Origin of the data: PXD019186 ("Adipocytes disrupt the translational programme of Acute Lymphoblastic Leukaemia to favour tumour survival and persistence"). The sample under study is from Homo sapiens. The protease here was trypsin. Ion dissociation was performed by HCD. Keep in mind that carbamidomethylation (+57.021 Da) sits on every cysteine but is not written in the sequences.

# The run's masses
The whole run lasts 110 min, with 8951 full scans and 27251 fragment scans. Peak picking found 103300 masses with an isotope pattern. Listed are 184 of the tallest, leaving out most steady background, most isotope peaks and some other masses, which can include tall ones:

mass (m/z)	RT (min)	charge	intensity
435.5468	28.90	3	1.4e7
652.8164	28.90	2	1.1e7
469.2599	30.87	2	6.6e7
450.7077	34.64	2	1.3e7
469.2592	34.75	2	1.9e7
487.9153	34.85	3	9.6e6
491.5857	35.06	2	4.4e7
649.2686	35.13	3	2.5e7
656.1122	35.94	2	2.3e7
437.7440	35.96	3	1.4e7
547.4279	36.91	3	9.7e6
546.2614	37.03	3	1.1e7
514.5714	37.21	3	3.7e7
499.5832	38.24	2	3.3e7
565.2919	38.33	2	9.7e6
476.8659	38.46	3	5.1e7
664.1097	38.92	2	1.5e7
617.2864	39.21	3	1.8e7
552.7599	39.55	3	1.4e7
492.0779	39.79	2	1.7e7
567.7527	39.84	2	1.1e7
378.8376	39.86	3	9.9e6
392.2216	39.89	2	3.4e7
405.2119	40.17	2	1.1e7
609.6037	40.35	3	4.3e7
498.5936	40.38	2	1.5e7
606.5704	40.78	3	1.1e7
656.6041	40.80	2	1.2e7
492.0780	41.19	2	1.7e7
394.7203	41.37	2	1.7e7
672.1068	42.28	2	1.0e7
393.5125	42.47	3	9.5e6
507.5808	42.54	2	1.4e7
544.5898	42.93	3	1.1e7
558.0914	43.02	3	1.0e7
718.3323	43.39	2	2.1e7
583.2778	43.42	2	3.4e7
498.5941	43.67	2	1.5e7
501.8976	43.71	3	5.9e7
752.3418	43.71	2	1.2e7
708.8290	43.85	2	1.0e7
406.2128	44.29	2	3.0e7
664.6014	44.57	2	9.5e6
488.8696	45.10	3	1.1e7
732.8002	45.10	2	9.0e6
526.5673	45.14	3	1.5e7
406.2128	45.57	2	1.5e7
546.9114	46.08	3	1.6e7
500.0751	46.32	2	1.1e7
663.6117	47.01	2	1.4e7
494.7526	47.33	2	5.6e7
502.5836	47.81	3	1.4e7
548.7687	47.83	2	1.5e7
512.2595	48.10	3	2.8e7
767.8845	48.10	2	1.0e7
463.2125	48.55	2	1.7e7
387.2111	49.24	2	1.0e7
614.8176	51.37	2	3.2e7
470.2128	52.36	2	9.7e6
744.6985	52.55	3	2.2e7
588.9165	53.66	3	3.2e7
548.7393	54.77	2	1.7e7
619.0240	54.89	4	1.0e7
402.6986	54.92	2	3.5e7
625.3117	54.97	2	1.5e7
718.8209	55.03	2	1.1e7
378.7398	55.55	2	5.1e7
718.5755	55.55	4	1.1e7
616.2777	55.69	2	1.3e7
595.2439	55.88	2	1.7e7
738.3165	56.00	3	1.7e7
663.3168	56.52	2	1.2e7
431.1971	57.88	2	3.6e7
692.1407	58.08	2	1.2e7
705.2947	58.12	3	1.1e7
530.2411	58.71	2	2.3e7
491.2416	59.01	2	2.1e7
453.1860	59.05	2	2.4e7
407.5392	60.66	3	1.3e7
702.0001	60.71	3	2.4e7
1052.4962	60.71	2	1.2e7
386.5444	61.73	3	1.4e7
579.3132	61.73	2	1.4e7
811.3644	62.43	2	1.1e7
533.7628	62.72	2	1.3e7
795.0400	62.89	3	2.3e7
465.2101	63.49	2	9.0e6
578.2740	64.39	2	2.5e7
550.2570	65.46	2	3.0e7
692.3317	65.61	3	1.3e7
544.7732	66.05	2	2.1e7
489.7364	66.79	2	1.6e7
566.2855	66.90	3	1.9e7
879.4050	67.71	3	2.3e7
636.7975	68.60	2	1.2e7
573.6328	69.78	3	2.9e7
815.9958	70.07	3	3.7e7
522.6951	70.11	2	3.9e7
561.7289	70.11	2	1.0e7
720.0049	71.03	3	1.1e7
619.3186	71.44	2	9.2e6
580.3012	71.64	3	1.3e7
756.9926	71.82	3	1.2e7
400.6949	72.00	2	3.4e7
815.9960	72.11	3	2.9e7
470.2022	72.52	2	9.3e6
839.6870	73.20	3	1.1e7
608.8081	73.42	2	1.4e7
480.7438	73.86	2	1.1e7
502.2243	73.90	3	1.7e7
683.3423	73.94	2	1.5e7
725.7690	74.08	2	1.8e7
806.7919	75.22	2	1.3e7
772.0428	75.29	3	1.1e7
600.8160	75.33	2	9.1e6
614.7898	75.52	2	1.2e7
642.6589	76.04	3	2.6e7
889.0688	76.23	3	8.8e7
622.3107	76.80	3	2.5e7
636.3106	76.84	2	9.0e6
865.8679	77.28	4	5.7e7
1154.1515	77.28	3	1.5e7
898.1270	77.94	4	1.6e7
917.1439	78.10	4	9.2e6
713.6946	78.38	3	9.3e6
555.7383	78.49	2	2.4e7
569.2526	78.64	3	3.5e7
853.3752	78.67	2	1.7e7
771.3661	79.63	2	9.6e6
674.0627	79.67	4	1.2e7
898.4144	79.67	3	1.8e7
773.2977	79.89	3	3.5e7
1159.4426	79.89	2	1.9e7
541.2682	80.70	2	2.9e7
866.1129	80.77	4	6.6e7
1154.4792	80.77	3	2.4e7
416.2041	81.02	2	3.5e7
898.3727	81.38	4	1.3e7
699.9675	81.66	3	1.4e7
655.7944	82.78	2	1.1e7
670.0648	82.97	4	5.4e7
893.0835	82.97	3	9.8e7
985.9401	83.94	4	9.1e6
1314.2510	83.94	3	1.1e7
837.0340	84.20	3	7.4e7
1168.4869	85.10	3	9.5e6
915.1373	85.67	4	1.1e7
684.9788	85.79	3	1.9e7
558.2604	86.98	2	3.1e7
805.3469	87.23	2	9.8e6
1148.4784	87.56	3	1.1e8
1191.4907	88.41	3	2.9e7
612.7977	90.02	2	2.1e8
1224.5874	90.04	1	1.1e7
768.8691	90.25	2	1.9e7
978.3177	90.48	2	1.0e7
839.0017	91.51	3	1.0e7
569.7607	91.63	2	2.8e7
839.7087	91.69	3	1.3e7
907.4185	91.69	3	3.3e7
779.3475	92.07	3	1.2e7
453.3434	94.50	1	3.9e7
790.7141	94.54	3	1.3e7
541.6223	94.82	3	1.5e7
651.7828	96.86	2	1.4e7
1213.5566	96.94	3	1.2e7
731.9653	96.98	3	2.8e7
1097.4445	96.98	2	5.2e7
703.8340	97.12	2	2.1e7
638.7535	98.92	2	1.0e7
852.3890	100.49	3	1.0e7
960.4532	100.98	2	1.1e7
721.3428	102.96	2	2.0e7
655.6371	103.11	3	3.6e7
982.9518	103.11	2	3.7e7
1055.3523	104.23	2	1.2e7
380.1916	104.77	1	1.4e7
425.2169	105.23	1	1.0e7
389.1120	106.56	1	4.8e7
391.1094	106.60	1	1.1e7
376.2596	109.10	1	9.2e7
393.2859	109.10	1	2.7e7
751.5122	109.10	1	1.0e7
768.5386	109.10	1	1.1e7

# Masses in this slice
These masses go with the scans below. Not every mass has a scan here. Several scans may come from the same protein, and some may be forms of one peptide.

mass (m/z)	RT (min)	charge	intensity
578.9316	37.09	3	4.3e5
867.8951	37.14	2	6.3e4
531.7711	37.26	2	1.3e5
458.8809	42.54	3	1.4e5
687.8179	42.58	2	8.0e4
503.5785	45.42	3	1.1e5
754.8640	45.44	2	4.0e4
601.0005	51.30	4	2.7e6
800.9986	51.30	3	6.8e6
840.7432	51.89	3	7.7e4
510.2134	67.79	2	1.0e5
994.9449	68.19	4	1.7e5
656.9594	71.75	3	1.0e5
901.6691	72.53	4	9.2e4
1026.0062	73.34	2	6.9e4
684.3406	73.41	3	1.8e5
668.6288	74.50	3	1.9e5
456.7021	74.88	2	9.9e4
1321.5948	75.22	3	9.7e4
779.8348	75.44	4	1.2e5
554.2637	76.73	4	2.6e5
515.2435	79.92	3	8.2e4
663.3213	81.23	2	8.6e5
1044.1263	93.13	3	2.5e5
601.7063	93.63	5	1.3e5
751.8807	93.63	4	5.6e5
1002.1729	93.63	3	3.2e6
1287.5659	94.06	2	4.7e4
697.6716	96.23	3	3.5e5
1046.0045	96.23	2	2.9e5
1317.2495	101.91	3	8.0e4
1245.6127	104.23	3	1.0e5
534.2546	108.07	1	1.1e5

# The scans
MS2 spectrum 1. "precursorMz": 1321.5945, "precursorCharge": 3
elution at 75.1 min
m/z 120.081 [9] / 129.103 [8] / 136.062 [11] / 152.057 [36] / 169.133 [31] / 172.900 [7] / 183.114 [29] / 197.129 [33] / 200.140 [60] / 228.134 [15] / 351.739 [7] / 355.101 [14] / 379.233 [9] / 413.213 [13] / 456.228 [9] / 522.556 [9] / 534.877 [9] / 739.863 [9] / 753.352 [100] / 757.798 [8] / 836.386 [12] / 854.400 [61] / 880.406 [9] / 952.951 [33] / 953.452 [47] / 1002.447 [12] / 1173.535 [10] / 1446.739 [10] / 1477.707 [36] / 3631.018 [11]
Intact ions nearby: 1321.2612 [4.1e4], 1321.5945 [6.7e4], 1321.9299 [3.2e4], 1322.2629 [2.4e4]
Annotated peaks:
413.213: y3 +HEK
753.352: y6 +PQD
854.400: y7 +T
1477.707: y13
228.134: b2 +QV
1173.535: b11
129.103: y1-H2O
836.386: y7-H2O
952.951: y18-H3PO4^2
200.140: a2
169.133: int(VP-CO)
197.129: int(VP)
120.081: imm F
953.452: y18-H3PO4^2 iso1
Candidate: QVPVM(ox)QGTGMQGASIQGGSQPGGFS(ph)PGQNQVTPQDHEK isolated at M+2
Assignment confidence: uncertain

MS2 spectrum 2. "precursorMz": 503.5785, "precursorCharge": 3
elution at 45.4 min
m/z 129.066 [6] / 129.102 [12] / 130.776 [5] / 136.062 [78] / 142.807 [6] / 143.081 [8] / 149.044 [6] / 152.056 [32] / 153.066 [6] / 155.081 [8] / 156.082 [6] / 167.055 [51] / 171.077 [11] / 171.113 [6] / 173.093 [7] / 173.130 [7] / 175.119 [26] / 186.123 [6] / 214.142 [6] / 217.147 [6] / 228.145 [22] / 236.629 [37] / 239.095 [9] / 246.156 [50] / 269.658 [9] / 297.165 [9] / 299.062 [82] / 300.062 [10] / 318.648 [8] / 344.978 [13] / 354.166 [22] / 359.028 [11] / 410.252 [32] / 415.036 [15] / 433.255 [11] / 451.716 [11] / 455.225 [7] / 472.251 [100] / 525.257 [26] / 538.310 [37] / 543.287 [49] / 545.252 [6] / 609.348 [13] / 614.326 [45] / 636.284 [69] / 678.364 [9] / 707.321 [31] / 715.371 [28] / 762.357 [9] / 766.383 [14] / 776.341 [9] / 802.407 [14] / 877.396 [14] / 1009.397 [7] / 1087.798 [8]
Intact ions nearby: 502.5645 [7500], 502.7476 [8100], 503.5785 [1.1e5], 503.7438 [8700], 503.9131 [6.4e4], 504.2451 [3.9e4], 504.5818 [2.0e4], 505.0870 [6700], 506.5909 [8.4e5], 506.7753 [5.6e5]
Annotated peaks:
175.119: y1 +R
246.156: y2 +A
472.251: y4 +PE
236.629: y4^2
543.287: y5 +A
614.326: y6 +A
715.371: y7 +T
802.407: y8 +S
228.145: b2 +RA
636.284: b5 +S(ph)LQ
318.648: b5^2
707.321: b6 +A
354.166: b6^2
455.225: y4-NH3
297.165: b3-H3PO4
410.252: b4-H3PO4
538.310: b5-H3PO4
269.658: b5-H3PO4^2
609.348: b6-H3PO4
776.341: b7-H2O
877.396: b8-H2O
143.081: int(AA)
155.081: int(TA-H2O)
173.093: int(TA)
Candidate: RAS(ph)LQASTAAPEAR
Assignment confidence: secure

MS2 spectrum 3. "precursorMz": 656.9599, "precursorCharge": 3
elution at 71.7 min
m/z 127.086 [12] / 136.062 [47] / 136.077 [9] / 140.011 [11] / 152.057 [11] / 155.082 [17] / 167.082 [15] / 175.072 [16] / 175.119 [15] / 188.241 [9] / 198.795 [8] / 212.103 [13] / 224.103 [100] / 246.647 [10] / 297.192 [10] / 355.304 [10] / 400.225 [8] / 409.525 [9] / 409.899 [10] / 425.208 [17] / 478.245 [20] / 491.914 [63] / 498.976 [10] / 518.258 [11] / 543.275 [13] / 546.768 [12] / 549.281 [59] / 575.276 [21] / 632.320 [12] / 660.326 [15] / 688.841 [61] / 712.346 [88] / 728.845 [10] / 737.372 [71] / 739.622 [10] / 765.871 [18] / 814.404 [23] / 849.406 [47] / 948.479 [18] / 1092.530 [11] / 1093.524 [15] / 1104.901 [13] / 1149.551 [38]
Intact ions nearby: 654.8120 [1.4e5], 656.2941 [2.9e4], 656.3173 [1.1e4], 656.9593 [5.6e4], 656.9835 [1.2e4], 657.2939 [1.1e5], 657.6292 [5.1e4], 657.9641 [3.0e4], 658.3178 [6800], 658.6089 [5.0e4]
Annotated peaks:
175.119: y1 +R
478.245: y4 +TMA
549.281: y5 +A
712.346: y6 +Y
849.406: y7 +H
425.208: y7^2
948.479: y8 +V
518.258: y9^2 +S
1092.530: y10 +G
546.768: y10^2
1149.551: y11 +G
575.276: y11^2
660.326: y13^2 +GL
688.841: y14^2 +G
737.372: y15^2 +P
765.871: y16^2 +G
814.404: y17^2 +P
543.275: y17^3
175.072: b2 +SS
728.845: y15-NH3^2
127.086: int(PG-CO)
155.082: int(PG)
212.103: int(GPG)
136.077: imm Y
1093.524: y10 iso1
Candidate: SSS(ph)PGPGGLGGSVHYATMAR
Assignment confidence: probable

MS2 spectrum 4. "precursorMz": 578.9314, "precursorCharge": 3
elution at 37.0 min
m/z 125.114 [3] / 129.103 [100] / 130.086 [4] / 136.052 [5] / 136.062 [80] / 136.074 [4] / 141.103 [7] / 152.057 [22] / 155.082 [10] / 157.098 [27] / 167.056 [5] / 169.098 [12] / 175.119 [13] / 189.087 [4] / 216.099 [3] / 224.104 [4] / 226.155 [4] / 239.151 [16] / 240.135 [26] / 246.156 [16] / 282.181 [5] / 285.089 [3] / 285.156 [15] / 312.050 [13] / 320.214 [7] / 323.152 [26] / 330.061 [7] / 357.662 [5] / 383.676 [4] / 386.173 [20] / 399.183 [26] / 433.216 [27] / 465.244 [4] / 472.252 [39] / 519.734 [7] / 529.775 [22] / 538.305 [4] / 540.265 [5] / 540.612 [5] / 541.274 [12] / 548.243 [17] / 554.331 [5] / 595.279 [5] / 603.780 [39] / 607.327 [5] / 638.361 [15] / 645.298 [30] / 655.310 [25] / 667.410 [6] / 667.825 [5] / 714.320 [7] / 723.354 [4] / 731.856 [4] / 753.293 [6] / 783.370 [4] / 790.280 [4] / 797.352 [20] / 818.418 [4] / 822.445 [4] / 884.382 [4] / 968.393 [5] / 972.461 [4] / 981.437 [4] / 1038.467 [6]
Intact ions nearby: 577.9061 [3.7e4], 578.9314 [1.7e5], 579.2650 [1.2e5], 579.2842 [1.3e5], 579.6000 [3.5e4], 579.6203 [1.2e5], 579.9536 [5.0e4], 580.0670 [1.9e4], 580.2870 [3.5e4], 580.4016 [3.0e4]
Annotated peaks:
175.119: y1 +R
433.216: y4 +GNS
548.243: y5 +D
645.298: y6 +P
323.152: y6^2
157.098: b2 +GV
285.156: b3 +Q
638.361: b7
822.445: b9 +PS
714.320: y7-H3PO4
357.662: y7-H3PO4^2
731.856: b16-H3PO4^2
129.103: a2
Candidate: GVQKPAGPSTS(ph)PDGNSR
Assignment confidence: secure

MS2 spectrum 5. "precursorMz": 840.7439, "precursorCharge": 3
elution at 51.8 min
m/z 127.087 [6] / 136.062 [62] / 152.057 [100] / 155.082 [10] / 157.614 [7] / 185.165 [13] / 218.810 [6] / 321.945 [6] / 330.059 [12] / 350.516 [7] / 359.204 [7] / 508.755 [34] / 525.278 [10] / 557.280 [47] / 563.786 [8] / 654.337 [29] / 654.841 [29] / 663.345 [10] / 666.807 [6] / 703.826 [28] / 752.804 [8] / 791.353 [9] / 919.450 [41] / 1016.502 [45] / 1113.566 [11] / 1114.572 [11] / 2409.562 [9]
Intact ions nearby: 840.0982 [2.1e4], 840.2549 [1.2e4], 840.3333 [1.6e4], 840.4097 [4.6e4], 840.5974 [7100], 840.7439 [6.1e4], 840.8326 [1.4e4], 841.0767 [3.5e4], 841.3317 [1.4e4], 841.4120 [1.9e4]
Annotated peaks:
919.450: y9
1016.502: y10 +P
508.755: y10^2
1113.566: y11 +P
557.280: y11^2
666.807: b14-NH3^2
185.165: a2
127.087: int(GP-CO)
155.082: int(GP)
1114.572: y11 iso1
Candidate: VLGQS(ph)SSKPAAAATGPPPGNTSSTQK isolated at M+1
Assignment confidence: outside chance
Alternative assignments: VLGQSS(ph)SKPAAAATGPPPGNTSSTQK isolated at M+1 (outside chance); VLGQSSS(ph)KPAAAATGPPPGNTSSTQK isolated at M+1 (outside chance)

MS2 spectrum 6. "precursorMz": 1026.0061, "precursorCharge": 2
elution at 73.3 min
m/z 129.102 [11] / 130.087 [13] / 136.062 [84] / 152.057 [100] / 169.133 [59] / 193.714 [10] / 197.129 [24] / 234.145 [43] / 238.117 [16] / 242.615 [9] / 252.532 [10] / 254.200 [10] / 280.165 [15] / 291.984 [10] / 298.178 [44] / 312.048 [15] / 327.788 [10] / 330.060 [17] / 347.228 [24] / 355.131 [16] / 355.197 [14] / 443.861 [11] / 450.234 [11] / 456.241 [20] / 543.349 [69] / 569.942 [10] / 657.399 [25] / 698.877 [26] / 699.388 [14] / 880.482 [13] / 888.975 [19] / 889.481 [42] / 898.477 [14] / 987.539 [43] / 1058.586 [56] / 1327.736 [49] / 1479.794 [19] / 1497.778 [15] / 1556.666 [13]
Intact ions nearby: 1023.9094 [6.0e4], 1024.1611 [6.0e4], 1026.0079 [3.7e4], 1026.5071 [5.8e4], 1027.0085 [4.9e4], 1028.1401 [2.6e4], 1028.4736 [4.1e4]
Annotated peaks:
234.145: y2 +SK
347.228: y3 +L
543.349: y5 +PV
657.399: y6 +N
987.539: y9 +TTQ
1058.586: y10 +A
1327.736: y13 +PTA
355.197: b4
456.241: b5 +T
129.102: y1-H2O
130.087: y1-NH3
698.877: y14-H3PO4^2
1497.778: y15-H3PO4
238.117: b3-H2O
169.133: int(PV-CO)
197.129: int(PV)
280.165: int(PVT-H2O)
298.178: int(PVT)
Candidate: ASPVTTS(ph)PTAATTQNPVLSK
Assignment confidence: probable

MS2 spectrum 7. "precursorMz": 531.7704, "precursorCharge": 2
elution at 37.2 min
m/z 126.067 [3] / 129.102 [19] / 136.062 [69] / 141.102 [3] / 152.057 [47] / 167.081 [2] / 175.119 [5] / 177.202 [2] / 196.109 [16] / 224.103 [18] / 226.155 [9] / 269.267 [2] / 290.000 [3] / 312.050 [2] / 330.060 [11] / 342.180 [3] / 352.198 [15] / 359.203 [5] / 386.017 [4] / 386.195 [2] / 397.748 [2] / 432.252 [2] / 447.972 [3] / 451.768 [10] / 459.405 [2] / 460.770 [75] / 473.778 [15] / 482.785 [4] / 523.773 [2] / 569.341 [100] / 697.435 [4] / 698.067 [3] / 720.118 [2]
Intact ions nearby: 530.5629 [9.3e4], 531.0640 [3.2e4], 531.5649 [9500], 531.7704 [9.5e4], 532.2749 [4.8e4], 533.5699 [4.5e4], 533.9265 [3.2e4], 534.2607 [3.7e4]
Annotated peaks:
175.119: y1 +R
359.203: y3 +PS
569.341: y5 +PL
697.435: y6 +K
397.748: y7^2 +P
342.180: y3-NH3
482.785: prec-H3PO4^2
Candidate: TS(ph)PKPLPSR
Assignment confidence: favoured
Alternative assignments: T(ph)SPKPLPSR (outside chance)

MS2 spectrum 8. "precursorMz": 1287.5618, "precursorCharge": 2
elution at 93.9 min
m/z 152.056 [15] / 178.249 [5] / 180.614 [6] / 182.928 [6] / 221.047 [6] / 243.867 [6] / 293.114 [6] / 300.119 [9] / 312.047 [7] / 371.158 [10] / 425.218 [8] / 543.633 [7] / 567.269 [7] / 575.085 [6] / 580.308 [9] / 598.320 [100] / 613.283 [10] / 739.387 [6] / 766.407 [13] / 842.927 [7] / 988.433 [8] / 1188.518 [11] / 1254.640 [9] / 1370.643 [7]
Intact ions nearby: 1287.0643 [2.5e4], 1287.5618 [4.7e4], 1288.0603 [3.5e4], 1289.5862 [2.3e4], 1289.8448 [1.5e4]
Annotated peaks:
598.320: y5
766.407: y7 +PA
1188.518: y11
293.114: b2 +YE
580.308: y5-H2O
1370.643: y13-H3PO4
988.433: b9-H2O
300.119: int(PSD)
371.158: int(PSDA)
613.283: int(PSDAIE)
Candidate: YETPSDAIEVIS(ph)PASS(ph)PAPPQEK isolated at M+1
Assignment confidence: outside chance
Alternative assignments: YET(ph)PSDAIEVISPASS(ph)PAPPQEK isolated at M+1 (outside chance); YETPSDAIEVIS(ph)PAS(ph)SPAPPQEK isolated at M+1 (outside chance)

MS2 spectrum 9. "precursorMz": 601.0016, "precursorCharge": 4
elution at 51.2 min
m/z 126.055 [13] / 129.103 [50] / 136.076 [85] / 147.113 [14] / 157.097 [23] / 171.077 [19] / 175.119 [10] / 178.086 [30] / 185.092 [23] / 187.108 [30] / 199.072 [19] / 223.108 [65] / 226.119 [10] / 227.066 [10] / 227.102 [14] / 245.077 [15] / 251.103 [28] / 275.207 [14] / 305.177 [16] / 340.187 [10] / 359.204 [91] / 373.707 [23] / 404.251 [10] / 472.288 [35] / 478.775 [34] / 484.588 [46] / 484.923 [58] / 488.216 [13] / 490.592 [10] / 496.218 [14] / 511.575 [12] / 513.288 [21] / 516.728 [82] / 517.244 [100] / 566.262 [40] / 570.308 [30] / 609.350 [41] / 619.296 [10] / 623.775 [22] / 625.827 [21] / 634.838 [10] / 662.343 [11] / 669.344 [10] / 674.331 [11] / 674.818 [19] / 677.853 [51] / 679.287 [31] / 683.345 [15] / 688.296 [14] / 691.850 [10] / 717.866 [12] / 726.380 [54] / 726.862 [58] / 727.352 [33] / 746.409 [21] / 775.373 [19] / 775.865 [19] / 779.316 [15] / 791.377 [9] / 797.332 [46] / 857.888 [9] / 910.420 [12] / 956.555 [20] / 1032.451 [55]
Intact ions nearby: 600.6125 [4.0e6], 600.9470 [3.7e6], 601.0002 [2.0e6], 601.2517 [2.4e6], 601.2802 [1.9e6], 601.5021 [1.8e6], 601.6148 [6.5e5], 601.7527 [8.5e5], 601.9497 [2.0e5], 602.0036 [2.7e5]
Annotated peaks:
147.113: y1 +K
275.207: y2 +K
404.251: y3 +E
662.343: y5 +EE
791.377: y6 +E
129.103: y1-H2O
488.216: y8-H3PO4^2
1032.451: y9-H3PO4
516.728: y9-H3PO4^2
566.262: y10-H3PO4^2
623.775: y11-H3PO4^2
688.296: y12-H3PO4^2
857.888: y15-H3PO4^2
199.072: b2-H2O
797.332: b7-H2O
910.420: b8-H2O
340.187: int(PEI)
Candidate: ESEDKPEIEDVGS(ph)DEEEEKK
Assignment confidence: secure

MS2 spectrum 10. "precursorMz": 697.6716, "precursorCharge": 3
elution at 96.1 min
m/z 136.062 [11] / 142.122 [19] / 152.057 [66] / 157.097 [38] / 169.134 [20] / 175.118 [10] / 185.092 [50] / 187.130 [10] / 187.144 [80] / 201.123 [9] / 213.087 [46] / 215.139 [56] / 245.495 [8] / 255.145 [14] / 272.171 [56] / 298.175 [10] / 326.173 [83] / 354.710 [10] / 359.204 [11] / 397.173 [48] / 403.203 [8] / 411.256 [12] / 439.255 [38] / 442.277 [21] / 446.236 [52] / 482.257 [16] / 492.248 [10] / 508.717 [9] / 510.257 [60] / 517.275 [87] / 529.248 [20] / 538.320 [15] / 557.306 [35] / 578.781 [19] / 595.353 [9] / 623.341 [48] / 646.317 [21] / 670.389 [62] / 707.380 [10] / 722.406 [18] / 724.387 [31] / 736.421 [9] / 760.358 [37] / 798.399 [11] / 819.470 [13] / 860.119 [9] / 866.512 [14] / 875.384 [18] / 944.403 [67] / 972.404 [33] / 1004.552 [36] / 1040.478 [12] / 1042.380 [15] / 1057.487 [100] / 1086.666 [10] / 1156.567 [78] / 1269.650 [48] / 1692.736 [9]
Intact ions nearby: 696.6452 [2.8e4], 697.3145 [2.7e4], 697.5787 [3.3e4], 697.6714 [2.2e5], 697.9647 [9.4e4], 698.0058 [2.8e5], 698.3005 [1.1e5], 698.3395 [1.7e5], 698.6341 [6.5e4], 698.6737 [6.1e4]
Annotated peaks:
175.118: y1 +R
272.171: y2 +P
359.204: y3 +S
446.236: y4 +S
517.275: y5 +A
646.317: y6 +E
760.358: y7 +N
875.384: y8 +D
1042.380: y9 +S(ph)
215.139: b2 +LT
724.387: b7
255.145: y2-NH3
944.403: y9-H3PO4
1057.487: y10-H3PO4
529.248: y10-H3PO4^2
1156.567: y11-H3PO4
578.781: y11-H3PO4^2
1269.650: y12-H3PO4
187.144: a2
157.097: int(PS-CO)
185.092: int(PS)
213.087: int(PD)
326.173: int(PDI)
397.173: int(PSPD)
439.255: int(PDII)
510.257: int(PSPDI)
538.320: int(PDIIV)
623.341: int(PSPDII)
Candidate: LTPSPDIIVLS(ph)DNEASSPR
Assignment confidence: secure

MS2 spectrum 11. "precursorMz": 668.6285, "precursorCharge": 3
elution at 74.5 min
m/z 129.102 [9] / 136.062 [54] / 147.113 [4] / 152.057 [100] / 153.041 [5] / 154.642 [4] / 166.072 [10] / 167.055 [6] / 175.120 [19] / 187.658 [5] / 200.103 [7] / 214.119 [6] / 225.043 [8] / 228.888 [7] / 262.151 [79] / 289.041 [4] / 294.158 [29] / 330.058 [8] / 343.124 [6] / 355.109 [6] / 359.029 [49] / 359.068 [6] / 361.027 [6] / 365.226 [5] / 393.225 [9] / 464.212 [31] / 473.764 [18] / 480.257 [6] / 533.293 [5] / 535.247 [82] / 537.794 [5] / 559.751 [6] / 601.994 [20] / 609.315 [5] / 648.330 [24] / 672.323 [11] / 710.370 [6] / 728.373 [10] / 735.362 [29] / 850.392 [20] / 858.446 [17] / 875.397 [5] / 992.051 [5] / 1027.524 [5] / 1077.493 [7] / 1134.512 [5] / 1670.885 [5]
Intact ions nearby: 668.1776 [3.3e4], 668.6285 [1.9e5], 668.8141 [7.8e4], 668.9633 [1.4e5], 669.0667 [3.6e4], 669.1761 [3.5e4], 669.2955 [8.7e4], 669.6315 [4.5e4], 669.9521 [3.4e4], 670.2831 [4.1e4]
Annotated peaks:
175.120: y1 +R
262.151: y2 +S
464.212: y4 +SD
535.247: y5 +A
648.330: y6 +L
735.362: y7 +S
850.392: y8 +D
294.158: b3 +GVH
393.225: b4 +V
480.257: b5 +S
728.373: b7 +FT
875.397: y17-H3PO4^2
609.315: b6-H2O
129.102: a2
Candidate: GVHVSFTTGS(ph)TDSLASDSR
Assignment confidence: uncertain
Alternative assignments: GVHVSFTTGST(ph)DSLASDSR (outside chance); GVHVSFTT(ph)GSTDSLASDSR (outside chance)

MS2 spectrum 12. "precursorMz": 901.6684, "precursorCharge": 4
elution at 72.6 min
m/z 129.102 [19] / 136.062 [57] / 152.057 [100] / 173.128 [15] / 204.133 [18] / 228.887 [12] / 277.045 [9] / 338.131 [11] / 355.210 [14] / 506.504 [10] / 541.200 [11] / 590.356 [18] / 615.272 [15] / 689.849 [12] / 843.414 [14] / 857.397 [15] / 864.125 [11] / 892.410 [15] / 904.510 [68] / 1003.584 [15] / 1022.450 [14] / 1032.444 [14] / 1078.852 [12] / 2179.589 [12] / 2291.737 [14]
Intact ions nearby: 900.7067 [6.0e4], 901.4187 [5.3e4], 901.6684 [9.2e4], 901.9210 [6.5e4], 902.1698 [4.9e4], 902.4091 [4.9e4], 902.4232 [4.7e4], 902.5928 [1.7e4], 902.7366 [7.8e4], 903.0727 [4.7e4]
Annotated peaks:
204.133: y2 +GK
590.356: y6
904.510: y9 +SVQ
1003.584: y10 +V
1032.444: b11
129.102: y1-H2O
338.131: b3-H2O
615.272: b13-H2O^2
Candidate: MSHSSSGSASLSQVS(ph)PGKETDQTETVSVQSSVLGK isolated at M+1
Assignment confidence: outside chance
Alternative assignments: MSHSSSGSASLS(ph)QVSPGKETDQTETVSVQSSVLGK isolated at M+1 (outside chance)

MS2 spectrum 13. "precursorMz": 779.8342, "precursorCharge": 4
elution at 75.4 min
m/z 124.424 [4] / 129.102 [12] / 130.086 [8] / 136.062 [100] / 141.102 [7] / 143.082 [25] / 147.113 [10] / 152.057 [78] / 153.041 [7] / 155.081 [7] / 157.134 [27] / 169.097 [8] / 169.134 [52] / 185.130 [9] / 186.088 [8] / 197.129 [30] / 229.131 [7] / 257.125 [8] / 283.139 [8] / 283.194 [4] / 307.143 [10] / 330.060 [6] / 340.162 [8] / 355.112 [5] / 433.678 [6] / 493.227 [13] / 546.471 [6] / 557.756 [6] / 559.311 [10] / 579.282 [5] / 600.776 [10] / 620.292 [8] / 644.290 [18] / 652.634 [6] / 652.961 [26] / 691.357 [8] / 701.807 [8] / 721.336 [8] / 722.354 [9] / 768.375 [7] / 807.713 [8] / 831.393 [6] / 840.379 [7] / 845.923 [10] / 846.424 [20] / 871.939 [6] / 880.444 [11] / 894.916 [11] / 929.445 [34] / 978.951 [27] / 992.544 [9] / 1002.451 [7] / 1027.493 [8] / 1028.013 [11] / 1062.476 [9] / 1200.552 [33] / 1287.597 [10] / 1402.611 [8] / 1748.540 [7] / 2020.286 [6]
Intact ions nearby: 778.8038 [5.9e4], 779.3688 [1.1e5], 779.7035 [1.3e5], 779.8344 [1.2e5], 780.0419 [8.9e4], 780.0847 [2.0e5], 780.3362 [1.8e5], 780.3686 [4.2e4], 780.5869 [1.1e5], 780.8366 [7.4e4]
Annotated peaks:
147.113: y1 +K
307.143: y2 +C
493.227: y3 +W
721.336: y5 +VE
1002.451: y8 +GSH
1200.552: y10 +PT
600.776: y10^2
1287.597: y11 +S
644.290: y11^2
1402.611: y12 +D
701.807: y12^2
143.082: b2 +AA
257.125: b4 +GG
129.102: y1-H2O
130.086: y1-NH3
840.379: y6-H2O
229.131: a4
186.088: int(AGG)
Candidate: AAGGATAGS(ph)RQPS(ph)VETLDSPTGSHVEWCK
Assignment confidence: outside chance
Alternative assignments: AAGGAT(ph)AGSRQPS(ph)VETLDSPTGSHVEWCK (outside chance); AAGGAT(ph)AGS(ph)RQPSVETLDSPTGSHVEWCK (outside chance); AAGGATAGS(ph)RQPSVET(ph)LDSPTGSHVEWCK (outside chance)

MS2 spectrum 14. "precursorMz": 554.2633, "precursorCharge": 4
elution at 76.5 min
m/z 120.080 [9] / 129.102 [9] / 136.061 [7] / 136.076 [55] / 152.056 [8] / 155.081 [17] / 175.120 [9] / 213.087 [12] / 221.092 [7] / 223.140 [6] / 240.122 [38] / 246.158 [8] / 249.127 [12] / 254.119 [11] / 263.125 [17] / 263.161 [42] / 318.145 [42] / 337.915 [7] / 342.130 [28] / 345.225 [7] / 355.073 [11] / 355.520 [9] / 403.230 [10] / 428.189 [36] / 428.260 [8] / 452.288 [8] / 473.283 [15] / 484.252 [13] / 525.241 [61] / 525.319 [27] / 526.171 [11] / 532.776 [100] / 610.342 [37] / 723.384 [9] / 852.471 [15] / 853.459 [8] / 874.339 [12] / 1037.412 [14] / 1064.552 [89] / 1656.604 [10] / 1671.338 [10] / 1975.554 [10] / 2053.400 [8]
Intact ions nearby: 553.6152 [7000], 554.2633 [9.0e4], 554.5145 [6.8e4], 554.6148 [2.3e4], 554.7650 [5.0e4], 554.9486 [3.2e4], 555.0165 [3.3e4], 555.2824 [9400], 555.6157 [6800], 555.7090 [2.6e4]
Annotated peaks:
175.120: y1 +R
246.158: y2 +A
345.225: y3 +V
473.283: y4 +Q
610.342: y5 +H
852.471: y7 +EL
484.252: y8^2 +D
1064.552: y9 +P
532.776: y9^2
355.520: y9^3
526.171: b4
874.339: b8
1037.412: b9 +Y
428.189: b4-H3PO4
525.241: b5-H3PO4
263.125: b5-H3PO4^2
155.081: int(PG)
213.087: int(PD)
221.092: int(GY)
318.145: int(PGY)
342.130: int(PDE)
136.076: imm Y
Candidate: DRSS(ph)PPPGYIPDELHQVAR
Assignment confidence: favoured
Alternative assignments: DRS(ph)SPPPGYIPDELHQVAR (outside chance)

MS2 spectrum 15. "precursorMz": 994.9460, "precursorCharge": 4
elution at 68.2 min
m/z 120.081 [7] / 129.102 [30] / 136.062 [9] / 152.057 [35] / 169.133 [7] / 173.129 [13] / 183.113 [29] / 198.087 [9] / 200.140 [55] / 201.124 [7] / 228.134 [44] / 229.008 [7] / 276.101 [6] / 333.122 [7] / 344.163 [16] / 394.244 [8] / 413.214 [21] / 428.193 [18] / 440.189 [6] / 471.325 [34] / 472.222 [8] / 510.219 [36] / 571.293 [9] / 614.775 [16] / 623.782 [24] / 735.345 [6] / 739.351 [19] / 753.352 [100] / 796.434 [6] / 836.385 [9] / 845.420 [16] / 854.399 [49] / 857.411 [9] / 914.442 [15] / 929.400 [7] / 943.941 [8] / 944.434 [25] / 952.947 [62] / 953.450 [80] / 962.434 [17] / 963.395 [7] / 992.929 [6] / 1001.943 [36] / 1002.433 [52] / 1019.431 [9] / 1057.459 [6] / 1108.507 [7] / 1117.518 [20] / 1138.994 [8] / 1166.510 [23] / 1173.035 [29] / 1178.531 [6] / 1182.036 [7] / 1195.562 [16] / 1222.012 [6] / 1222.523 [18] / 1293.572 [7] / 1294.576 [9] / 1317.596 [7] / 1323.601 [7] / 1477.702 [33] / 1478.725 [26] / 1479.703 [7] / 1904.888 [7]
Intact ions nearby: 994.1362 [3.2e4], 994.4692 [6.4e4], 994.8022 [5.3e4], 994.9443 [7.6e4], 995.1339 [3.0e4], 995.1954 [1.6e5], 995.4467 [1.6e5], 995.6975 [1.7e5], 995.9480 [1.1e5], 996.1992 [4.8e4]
Annotated peaks:
413.214: y3 +HEK
753.352: y6 +PQD
854.399: y7 +T
953.450: y8 +V
1195.562: y10 +NQ
1477.702: y13 +PGQ
739.351: y13^2
1001.943: y18^2
1166.510: y22^2
228.134: b2 +QV
571.293: b5 +PVM(ox)
857.411: b8 +QGT
914.442: b9 +G
1317.596: b13
129.102: y1-H2O
735.345: y6-H2O
836.385: y7-H2O
1178.531: y10-NH3
1904.888: y18-H3PO4
952.947: y18-H3PO4^2
992.929: y18-H2O^2
1057.459: y19-NH3^2
1117.518: y22-H3PO4^2
1222.012: y23-NH3^2
200.140: a2
173.129: int(SI-CO)
183.113: int(SI-H2O)
201.124: int(SI)
276.101: int(M(ox)Q)
333.122: int(M(ox)QG)
344.163: int(PVM(ox))
472.222: int(PVM(ox)Q)
120.081: imm F
1222.523: y23-NH3^2 iso1
Candidate: QVPVM(ox)QGTGM(ox)QGASIQGGSQPGGFS(ph)PGQNQVTPQDHEK
Assignment confidence: probable

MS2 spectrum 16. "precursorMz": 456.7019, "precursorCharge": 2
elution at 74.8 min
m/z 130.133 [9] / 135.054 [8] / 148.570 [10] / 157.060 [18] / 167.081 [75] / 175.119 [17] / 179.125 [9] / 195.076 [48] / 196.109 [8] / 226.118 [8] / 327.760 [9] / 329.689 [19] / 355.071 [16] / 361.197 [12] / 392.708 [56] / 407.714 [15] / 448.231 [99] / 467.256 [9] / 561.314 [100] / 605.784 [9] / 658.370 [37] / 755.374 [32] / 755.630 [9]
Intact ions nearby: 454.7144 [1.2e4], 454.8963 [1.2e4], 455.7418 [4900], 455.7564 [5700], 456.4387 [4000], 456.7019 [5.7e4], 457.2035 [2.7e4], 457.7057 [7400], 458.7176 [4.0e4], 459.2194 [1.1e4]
Annotated peaks:
175.119: y1 +R
361.197: y2 +W
448.231: y3 +S
561.314: y4 +L
658.370: y5 +P
329.689: y5^2
157.060: b2-H3PO4
407.714: prec-H3PO4^2
Candidate: SS(ph)PLSWR
Assignment confidence: favoured
Alternative assignments: S(ph)SPLSWR (outside chance)

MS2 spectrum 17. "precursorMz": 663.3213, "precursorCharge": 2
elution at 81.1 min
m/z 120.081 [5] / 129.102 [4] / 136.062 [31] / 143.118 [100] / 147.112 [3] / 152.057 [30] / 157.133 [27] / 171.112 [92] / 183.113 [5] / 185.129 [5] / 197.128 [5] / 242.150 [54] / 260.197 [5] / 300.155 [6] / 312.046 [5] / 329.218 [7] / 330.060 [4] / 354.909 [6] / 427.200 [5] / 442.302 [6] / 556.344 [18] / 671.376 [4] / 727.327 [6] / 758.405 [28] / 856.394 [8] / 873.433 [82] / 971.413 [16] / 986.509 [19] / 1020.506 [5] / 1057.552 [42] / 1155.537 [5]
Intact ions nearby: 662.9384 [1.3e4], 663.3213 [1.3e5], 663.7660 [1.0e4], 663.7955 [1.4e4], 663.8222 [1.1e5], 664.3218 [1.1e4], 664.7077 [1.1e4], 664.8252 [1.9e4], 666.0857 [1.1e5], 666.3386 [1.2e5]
Annotated peaks:
147.112: y1 +K
260.197: y2 +L
427.200: y3 +S(ph)
856.394: y7
971.413: y8 +D
1155.537: y10 +AL
171.112: b2 +AV
242.150: b3 +A
129.102: y1-H2O
329.218: y3-H3PO4
442.302: y4-H3PO4
556.344: y5-H3PO4
671.376: y6-H3PO4
758.405: y7-H3PO4
873.433: y8-H3PO4
986.509: y9-H3PO4
1057.552: y10-H3PO4
143.118: a2
157.133: int(AL-CO)
185.129: int(AL)
300.155: int(ALD)
Candidate: AVALDSDNIS(ph)LK
Assignment confidence: secure

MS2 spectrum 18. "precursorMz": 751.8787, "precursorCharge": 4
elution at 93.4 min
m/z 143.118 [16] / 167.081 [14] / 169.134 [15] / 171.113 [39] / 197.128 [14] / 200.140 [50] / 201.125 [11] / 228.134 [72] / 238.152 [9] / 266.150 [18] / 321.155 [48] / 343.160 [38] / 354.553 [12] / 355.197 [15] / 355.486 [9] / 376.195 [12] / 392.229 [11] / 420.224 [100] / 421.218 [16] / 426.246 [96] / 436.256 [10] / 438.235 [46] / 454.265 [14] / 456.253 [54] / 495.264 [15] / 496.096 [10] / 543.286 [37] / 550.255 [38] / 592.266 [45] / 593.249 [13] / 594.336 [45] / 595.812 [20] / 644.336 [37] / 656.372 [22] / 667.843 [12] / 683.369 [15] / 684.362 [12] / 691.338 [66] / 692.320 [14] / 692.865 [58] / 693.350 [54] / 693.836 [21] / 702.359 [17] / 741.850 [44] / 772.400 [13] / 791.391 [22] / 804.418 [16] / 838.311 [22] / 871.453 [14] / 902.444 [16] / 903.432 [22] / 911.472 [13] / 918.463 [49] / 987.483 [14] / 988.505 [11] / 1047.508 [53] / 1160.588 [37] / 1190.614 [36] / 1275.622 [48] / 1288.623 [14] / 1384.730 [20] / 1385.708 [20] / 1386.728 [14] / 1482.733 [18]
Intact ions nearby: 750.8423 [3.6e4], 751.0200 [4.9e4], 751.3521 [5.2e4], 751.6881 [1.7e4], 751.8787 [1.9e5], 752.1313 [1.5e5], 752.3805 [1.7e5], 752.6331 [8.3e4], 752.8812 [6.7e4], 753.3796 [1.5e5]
Annotated peaks:
426.246: y4
593.249: y5 +S(ph)
692.320: y6 +V
741.850: y13^2
791.391: y14^2 +V
171.113: b2 +AV
495.264: y5-H3PO4
594.336: y6-H3PO4
1190.614: y11-H3PO4
595.812: y11-H3PO4^2
644.336: y12-H3PO4^2
1384.730: y13-H3PO4
692.865: y13-H3PO4^2
903.432: y17-NH3^2
911.472: y18-H3PO4^2
355.197: b4-H2O
454.265: b5-H2O
683.369: b7-H2O
684.362: b7-NH3
871.453: b9-H2O
143.118: a2
438.235: int(PGPSV)
550.255: int(PPPEE)
Candidate: AVTTVTQSTPVPGPSVPPPEELQVS(ph)PGPR
Assignment confidence: probable

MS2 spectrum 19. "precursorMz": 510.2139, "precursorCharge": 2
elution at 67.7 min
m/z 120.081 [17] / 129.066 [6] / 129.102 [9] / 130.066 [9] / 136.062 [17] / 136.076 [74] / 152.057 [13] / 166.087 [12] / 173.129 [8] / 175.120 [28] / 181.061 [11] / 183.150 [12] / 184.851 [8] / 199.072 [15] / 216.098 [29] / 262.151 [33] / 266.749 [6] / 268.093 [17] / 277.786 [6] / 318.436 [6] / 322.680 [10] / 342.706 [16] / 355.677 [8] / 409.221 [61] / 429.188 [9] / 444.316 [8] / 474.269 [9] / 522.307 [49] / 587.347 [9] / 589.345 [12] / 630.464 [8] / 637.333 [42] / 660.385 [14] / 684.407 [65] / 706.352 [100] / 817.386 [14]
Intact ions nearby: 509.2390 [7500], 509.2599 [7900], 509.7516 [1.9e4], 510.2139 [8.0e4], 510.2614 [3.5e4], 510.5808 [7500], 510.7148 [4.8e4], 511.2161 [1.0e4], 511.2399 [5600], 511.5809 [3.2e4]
Annotated peaks:
175.120: y1 +R
262.151: y2 +S
409.221: y3 +F
522.307: y4 +I
637.333: y5 +D
216.098: b2 +SQ
706.352: y6-H3PO4
199.072: b2-NH3
120.081: imm F
Candidate: SQS(ph)DIFSR
Assignment confidence: secure

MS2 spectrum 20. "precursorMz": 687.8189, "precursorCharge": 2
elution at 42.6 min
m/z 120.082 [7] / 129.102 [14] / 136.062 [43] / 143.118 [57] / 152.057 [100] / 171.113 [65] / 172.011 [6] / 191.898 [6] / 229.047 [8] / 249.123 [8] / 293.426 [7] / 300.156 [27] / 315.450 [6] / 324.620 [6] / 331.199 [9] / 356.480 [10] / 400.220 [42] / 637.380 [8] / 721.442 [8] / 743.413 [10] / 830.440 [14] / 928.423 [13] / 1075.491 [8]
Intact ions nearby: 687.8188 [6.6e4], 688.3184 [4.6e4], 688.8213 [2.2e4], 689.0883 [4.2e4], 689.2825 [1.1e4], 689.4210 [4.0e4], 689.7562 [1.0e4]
Annotated peaks:
331.199: y3 +PSK
928.423: y9
1075.491: y10 +F
171.113: b2 +AV
300.156: b3 +E
129.102: y1-H2O
400.220: y4-H3PO4
743.413: y8-H3PO4
830.440: y9-H3PO4
143.118: a2
120.082: imm F
Candidate: AVEFSSGAKS(ph)PSK
Assignment confidence: probable

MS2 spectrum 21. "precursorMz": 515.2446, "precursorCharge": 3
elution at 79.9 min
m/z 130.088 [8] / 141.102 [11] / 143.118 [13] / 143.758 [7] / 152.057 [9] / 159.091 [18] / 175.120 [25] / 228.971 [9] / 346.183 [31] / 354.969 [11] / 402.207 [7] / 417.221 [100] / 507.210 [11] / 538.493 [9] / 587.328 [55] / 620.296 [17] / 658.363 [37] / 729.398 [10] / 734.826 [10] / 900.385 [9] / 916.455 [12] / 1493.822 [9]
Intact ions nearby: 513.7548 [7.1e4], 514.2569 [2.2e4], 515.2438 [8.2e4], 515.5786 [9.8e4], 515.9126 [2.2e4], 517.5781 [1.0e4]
Annotated peaks:
175.120: y1 +R
346.183: y3 +GN
417.221: y4 +A
587.328: y6 +GL
658.363: y7 +A
729.398: y8 +A
507.210: b5-H3PO4
620.296: b6-H3PO4
159.091: imm W
Candidate: GS(ph)GHWLPAAGLAGNR
Assignment confidence: secure

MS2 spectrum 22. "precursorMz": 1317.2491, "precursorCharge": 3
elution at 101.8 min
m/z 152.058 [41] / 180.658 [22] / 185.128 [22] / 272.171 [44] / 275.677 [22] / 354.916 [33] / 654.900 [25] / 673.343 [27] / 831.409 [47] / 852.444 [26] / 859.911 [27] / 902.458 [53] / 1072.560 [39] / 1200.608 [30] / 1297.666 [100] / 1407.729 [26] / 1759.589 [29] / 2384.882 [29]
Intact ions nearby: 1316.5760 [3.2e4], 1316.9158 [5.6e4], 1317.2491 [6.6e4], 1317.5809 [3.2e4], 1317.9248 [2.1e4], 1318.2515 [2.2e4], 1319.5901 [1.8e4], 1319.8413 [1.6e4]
Annotated peaks: no assignments
Candidate: no confident match

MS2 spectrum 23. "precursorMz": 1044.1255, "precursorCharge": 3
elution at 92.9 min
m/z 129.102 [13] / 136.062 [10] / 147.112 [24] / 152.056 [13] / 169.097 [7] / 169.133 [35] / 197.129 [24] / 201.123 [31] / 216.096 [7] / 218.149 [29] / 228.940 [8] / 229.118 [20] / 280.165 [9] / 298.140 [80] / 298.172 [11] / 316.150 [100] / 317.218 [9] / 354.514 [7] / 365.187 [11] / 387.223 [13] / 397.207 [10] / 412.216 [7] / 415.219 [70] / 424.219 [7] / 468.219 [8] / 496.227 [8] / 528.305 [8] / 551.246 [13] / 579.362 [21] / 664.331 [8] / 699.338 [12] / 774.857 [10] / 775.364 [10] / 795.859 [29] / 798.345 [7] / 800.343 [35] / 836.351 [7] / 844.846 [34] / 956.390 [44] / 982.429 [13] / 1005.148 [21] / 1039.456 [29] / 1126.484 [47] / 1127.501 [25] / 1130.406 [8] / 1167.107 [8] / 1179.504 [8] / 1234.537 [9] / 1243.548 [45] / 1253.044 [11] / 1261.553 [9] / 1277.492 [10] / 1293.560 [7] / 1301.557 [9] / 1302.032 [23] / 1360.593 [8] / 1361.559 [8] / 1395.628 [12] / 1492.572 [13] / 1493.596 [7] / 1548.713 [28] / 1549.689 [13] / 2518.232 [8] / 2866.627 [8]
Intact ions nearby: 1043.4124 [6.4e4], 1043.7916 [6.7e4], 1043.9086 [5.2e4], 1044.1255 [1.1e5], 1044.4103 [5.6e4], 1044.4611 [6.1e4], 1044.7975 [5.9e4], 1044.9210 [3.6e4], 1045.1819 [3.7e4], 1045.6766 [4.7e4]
Annotated peaks:
147.112: y1 +K
365.187: y3 +SM
496.227: y4 +M
798.345: y7 +SSQ
982.429: y9 +PS
1039.456: y10 +G
1126.484: y11 +S
1548.713: y15
774.857: y15^2
1301.557: y25^2
316.150: b3 +DSL
415.219: b4 +V
528.305: b5 +L
129.102: y1-H2O
298.140: b3-H2O
397.207: b4-H2O
387.223: a4
424.219: int(PPTQ)
775.364: y15^2 iso1
Candidate: DSLVLPPTQSSSDSS(ph)PPEVSGPSSSQMSMK isolated at M+1
Assignment confidence: uncertain
Alternative assignments: DSLVLPPTQS(ph)SSDSSPPEVSGPSSSQMSMK isolated at M+1 (outside chance); DSLVLPPTQSS(ph)SDSSPPEVSGPSSSQMSMK isolated at M+1 (outside chance); DSLVLPPT(ph)QSSSDSSPPEVSGPSSSQMSMK isolated at M+1 (outside chance)

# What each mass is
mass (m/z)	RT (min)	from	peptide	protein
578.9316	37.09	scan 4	GVQKPAGPSTS(ph)PDGNSR	PRAG1
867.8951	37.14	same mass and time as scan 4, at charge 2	GVQKPAGPSTS(ph)PDGNSR	PRAG1
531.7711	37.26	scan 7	TS(ph)PKPLPSR (site uncertain)	AKNA
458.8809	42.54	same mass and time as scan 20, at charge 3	AVEFSSGAKS(ph)PSK	APC
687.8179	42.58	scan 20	AVEFSSGAKS(ph)PSK	APC
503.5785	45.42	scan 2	RAS(ph)LQASTAAPEAR	AMPD2
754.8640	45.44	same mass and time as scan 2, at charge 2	RAS(ph)LQASTAAPEAR	AMPD2
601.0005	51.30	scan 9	ESEDKPEIEDVGS(ph)DEEEEKK	HSP90AA1
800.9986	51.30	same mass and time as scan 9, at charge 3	ESEDKPEIEDVGS(ph)DEEEEKK	HSP90AA1
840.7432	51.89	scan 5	VLGQS(ph)SSKPAAAATGPPPGNTSSTQK isolated at M+1 (only a guess)	ADNP, if the peptide is right
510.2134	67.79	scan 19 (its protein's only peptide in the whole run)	SQS(ph)DIFSR	TESK2 (rests on one peptide)
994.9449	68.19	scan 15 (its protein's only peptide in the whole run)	QVPVM(ox)QGTGM(ox)QGASIQGGSQPGGFS(ph)PGQNQVTPQDHEK	CSTF2 (rests on one peptide)
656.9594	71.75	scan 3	SSS(ph)PGPGGLGGSVHYATMAR	DOCK7
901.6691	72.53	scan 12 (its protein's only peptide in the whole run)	MSHSSSGSASLSQVS(ph)PGKETDQTETVSVQSSVLGK isolated at M+1 (only a guess)	SUPT20H, if the peptide is right (rests on one peptide)
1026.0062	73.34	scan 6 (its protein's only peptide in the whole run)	ASPVTTS(ph)PTAATTQNPVLSK	LCOR (or a close relative) (rests on one peptide)
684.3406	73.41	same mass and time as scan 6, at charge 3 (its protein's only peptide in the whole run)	ASPVTTS(ph)PTAATTQNPVLSK	LCOR (or a close relative) (rests on one peptide)
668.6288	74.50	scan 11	GVHVSFTTGS(ph)TDSLASDSR (site uncertain)	PRAG1
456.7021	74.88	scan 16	SS(ph)PLSWR (site uncertain)	NAV1
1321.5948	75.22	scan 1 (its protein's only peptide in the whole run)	QVPVM(ox)QGTGMQGASIQGGSQPGGFS(ph)PGQNQVTPQDHEK isolated at M+2 (uncertain)	CSTF2, if the peptide is right (rests on one peptide)
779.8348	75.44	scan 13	AAGGATAGS(ph)RQPS(ph)VETLDSPTGSHVEWCK (only a guess)	MTMR1, if the peptide is right
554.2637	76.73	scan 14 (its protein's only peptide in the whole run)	DRSS(ph)PPPGYIPDELHQVAR (site uncertain)	MAP3K2 (rests on one peptide)
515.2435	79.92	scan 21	GS(ph)GHWLPAAGLAGNR	PRAG1
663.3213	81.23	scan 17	AVALDSDNIS(ph)LK	NAV1
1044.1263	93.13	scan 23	DSLVLPPTQSSSDSS(ph)PPEVSGPSSSQMSMK isolated at M+1 (only a guess)	ZC3H11A (or a close relative), if the peptide is right
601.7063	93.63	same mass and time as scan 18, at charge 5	AVTTVTQSTPVPGPSVPPPEELQVS(ph)PGPR	HCFC1
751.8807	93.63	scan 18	AVTTVTQSTPVPGPSVPPPEELQVS(ph)PGPR	HCFC1
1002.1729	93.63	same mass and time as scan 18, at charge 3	AVTTVTQSTPVPGPSVPPPEELQVS(ph)PGPR	HCFC1
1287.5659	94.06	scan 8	YETPSDAIEVIS(ph)PASS(ph)PAPPQEK isolated at M+1 (only a guess)	NCOR1, if the peptide is right
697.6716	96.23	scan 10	LTPSPDIIVLS(ph)DNEASSPR	GATAD2B
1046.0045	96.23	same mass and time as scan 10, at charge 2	LTPSPDIIVLS(ph)DNEASSPR	GATAD2B
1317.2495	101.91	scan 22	not assigned	-
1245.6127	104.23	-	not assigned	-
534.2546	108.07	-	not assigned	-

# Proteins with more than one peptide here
- Scans 4, 11 and 21: 3 peptides of Inactive tyrosine-protein kinase PRAG1 (PRAG1, Q86YV5). These scans cover residues 138-154, 750-768 and 888-902 of its 1406 residues.
- Scans 16 and 17: 2 peptides of Neuron navigator 1 (NAV1, Q8NEY1). These scans cover residues 311-317 and 745-756 of its 1877 residues.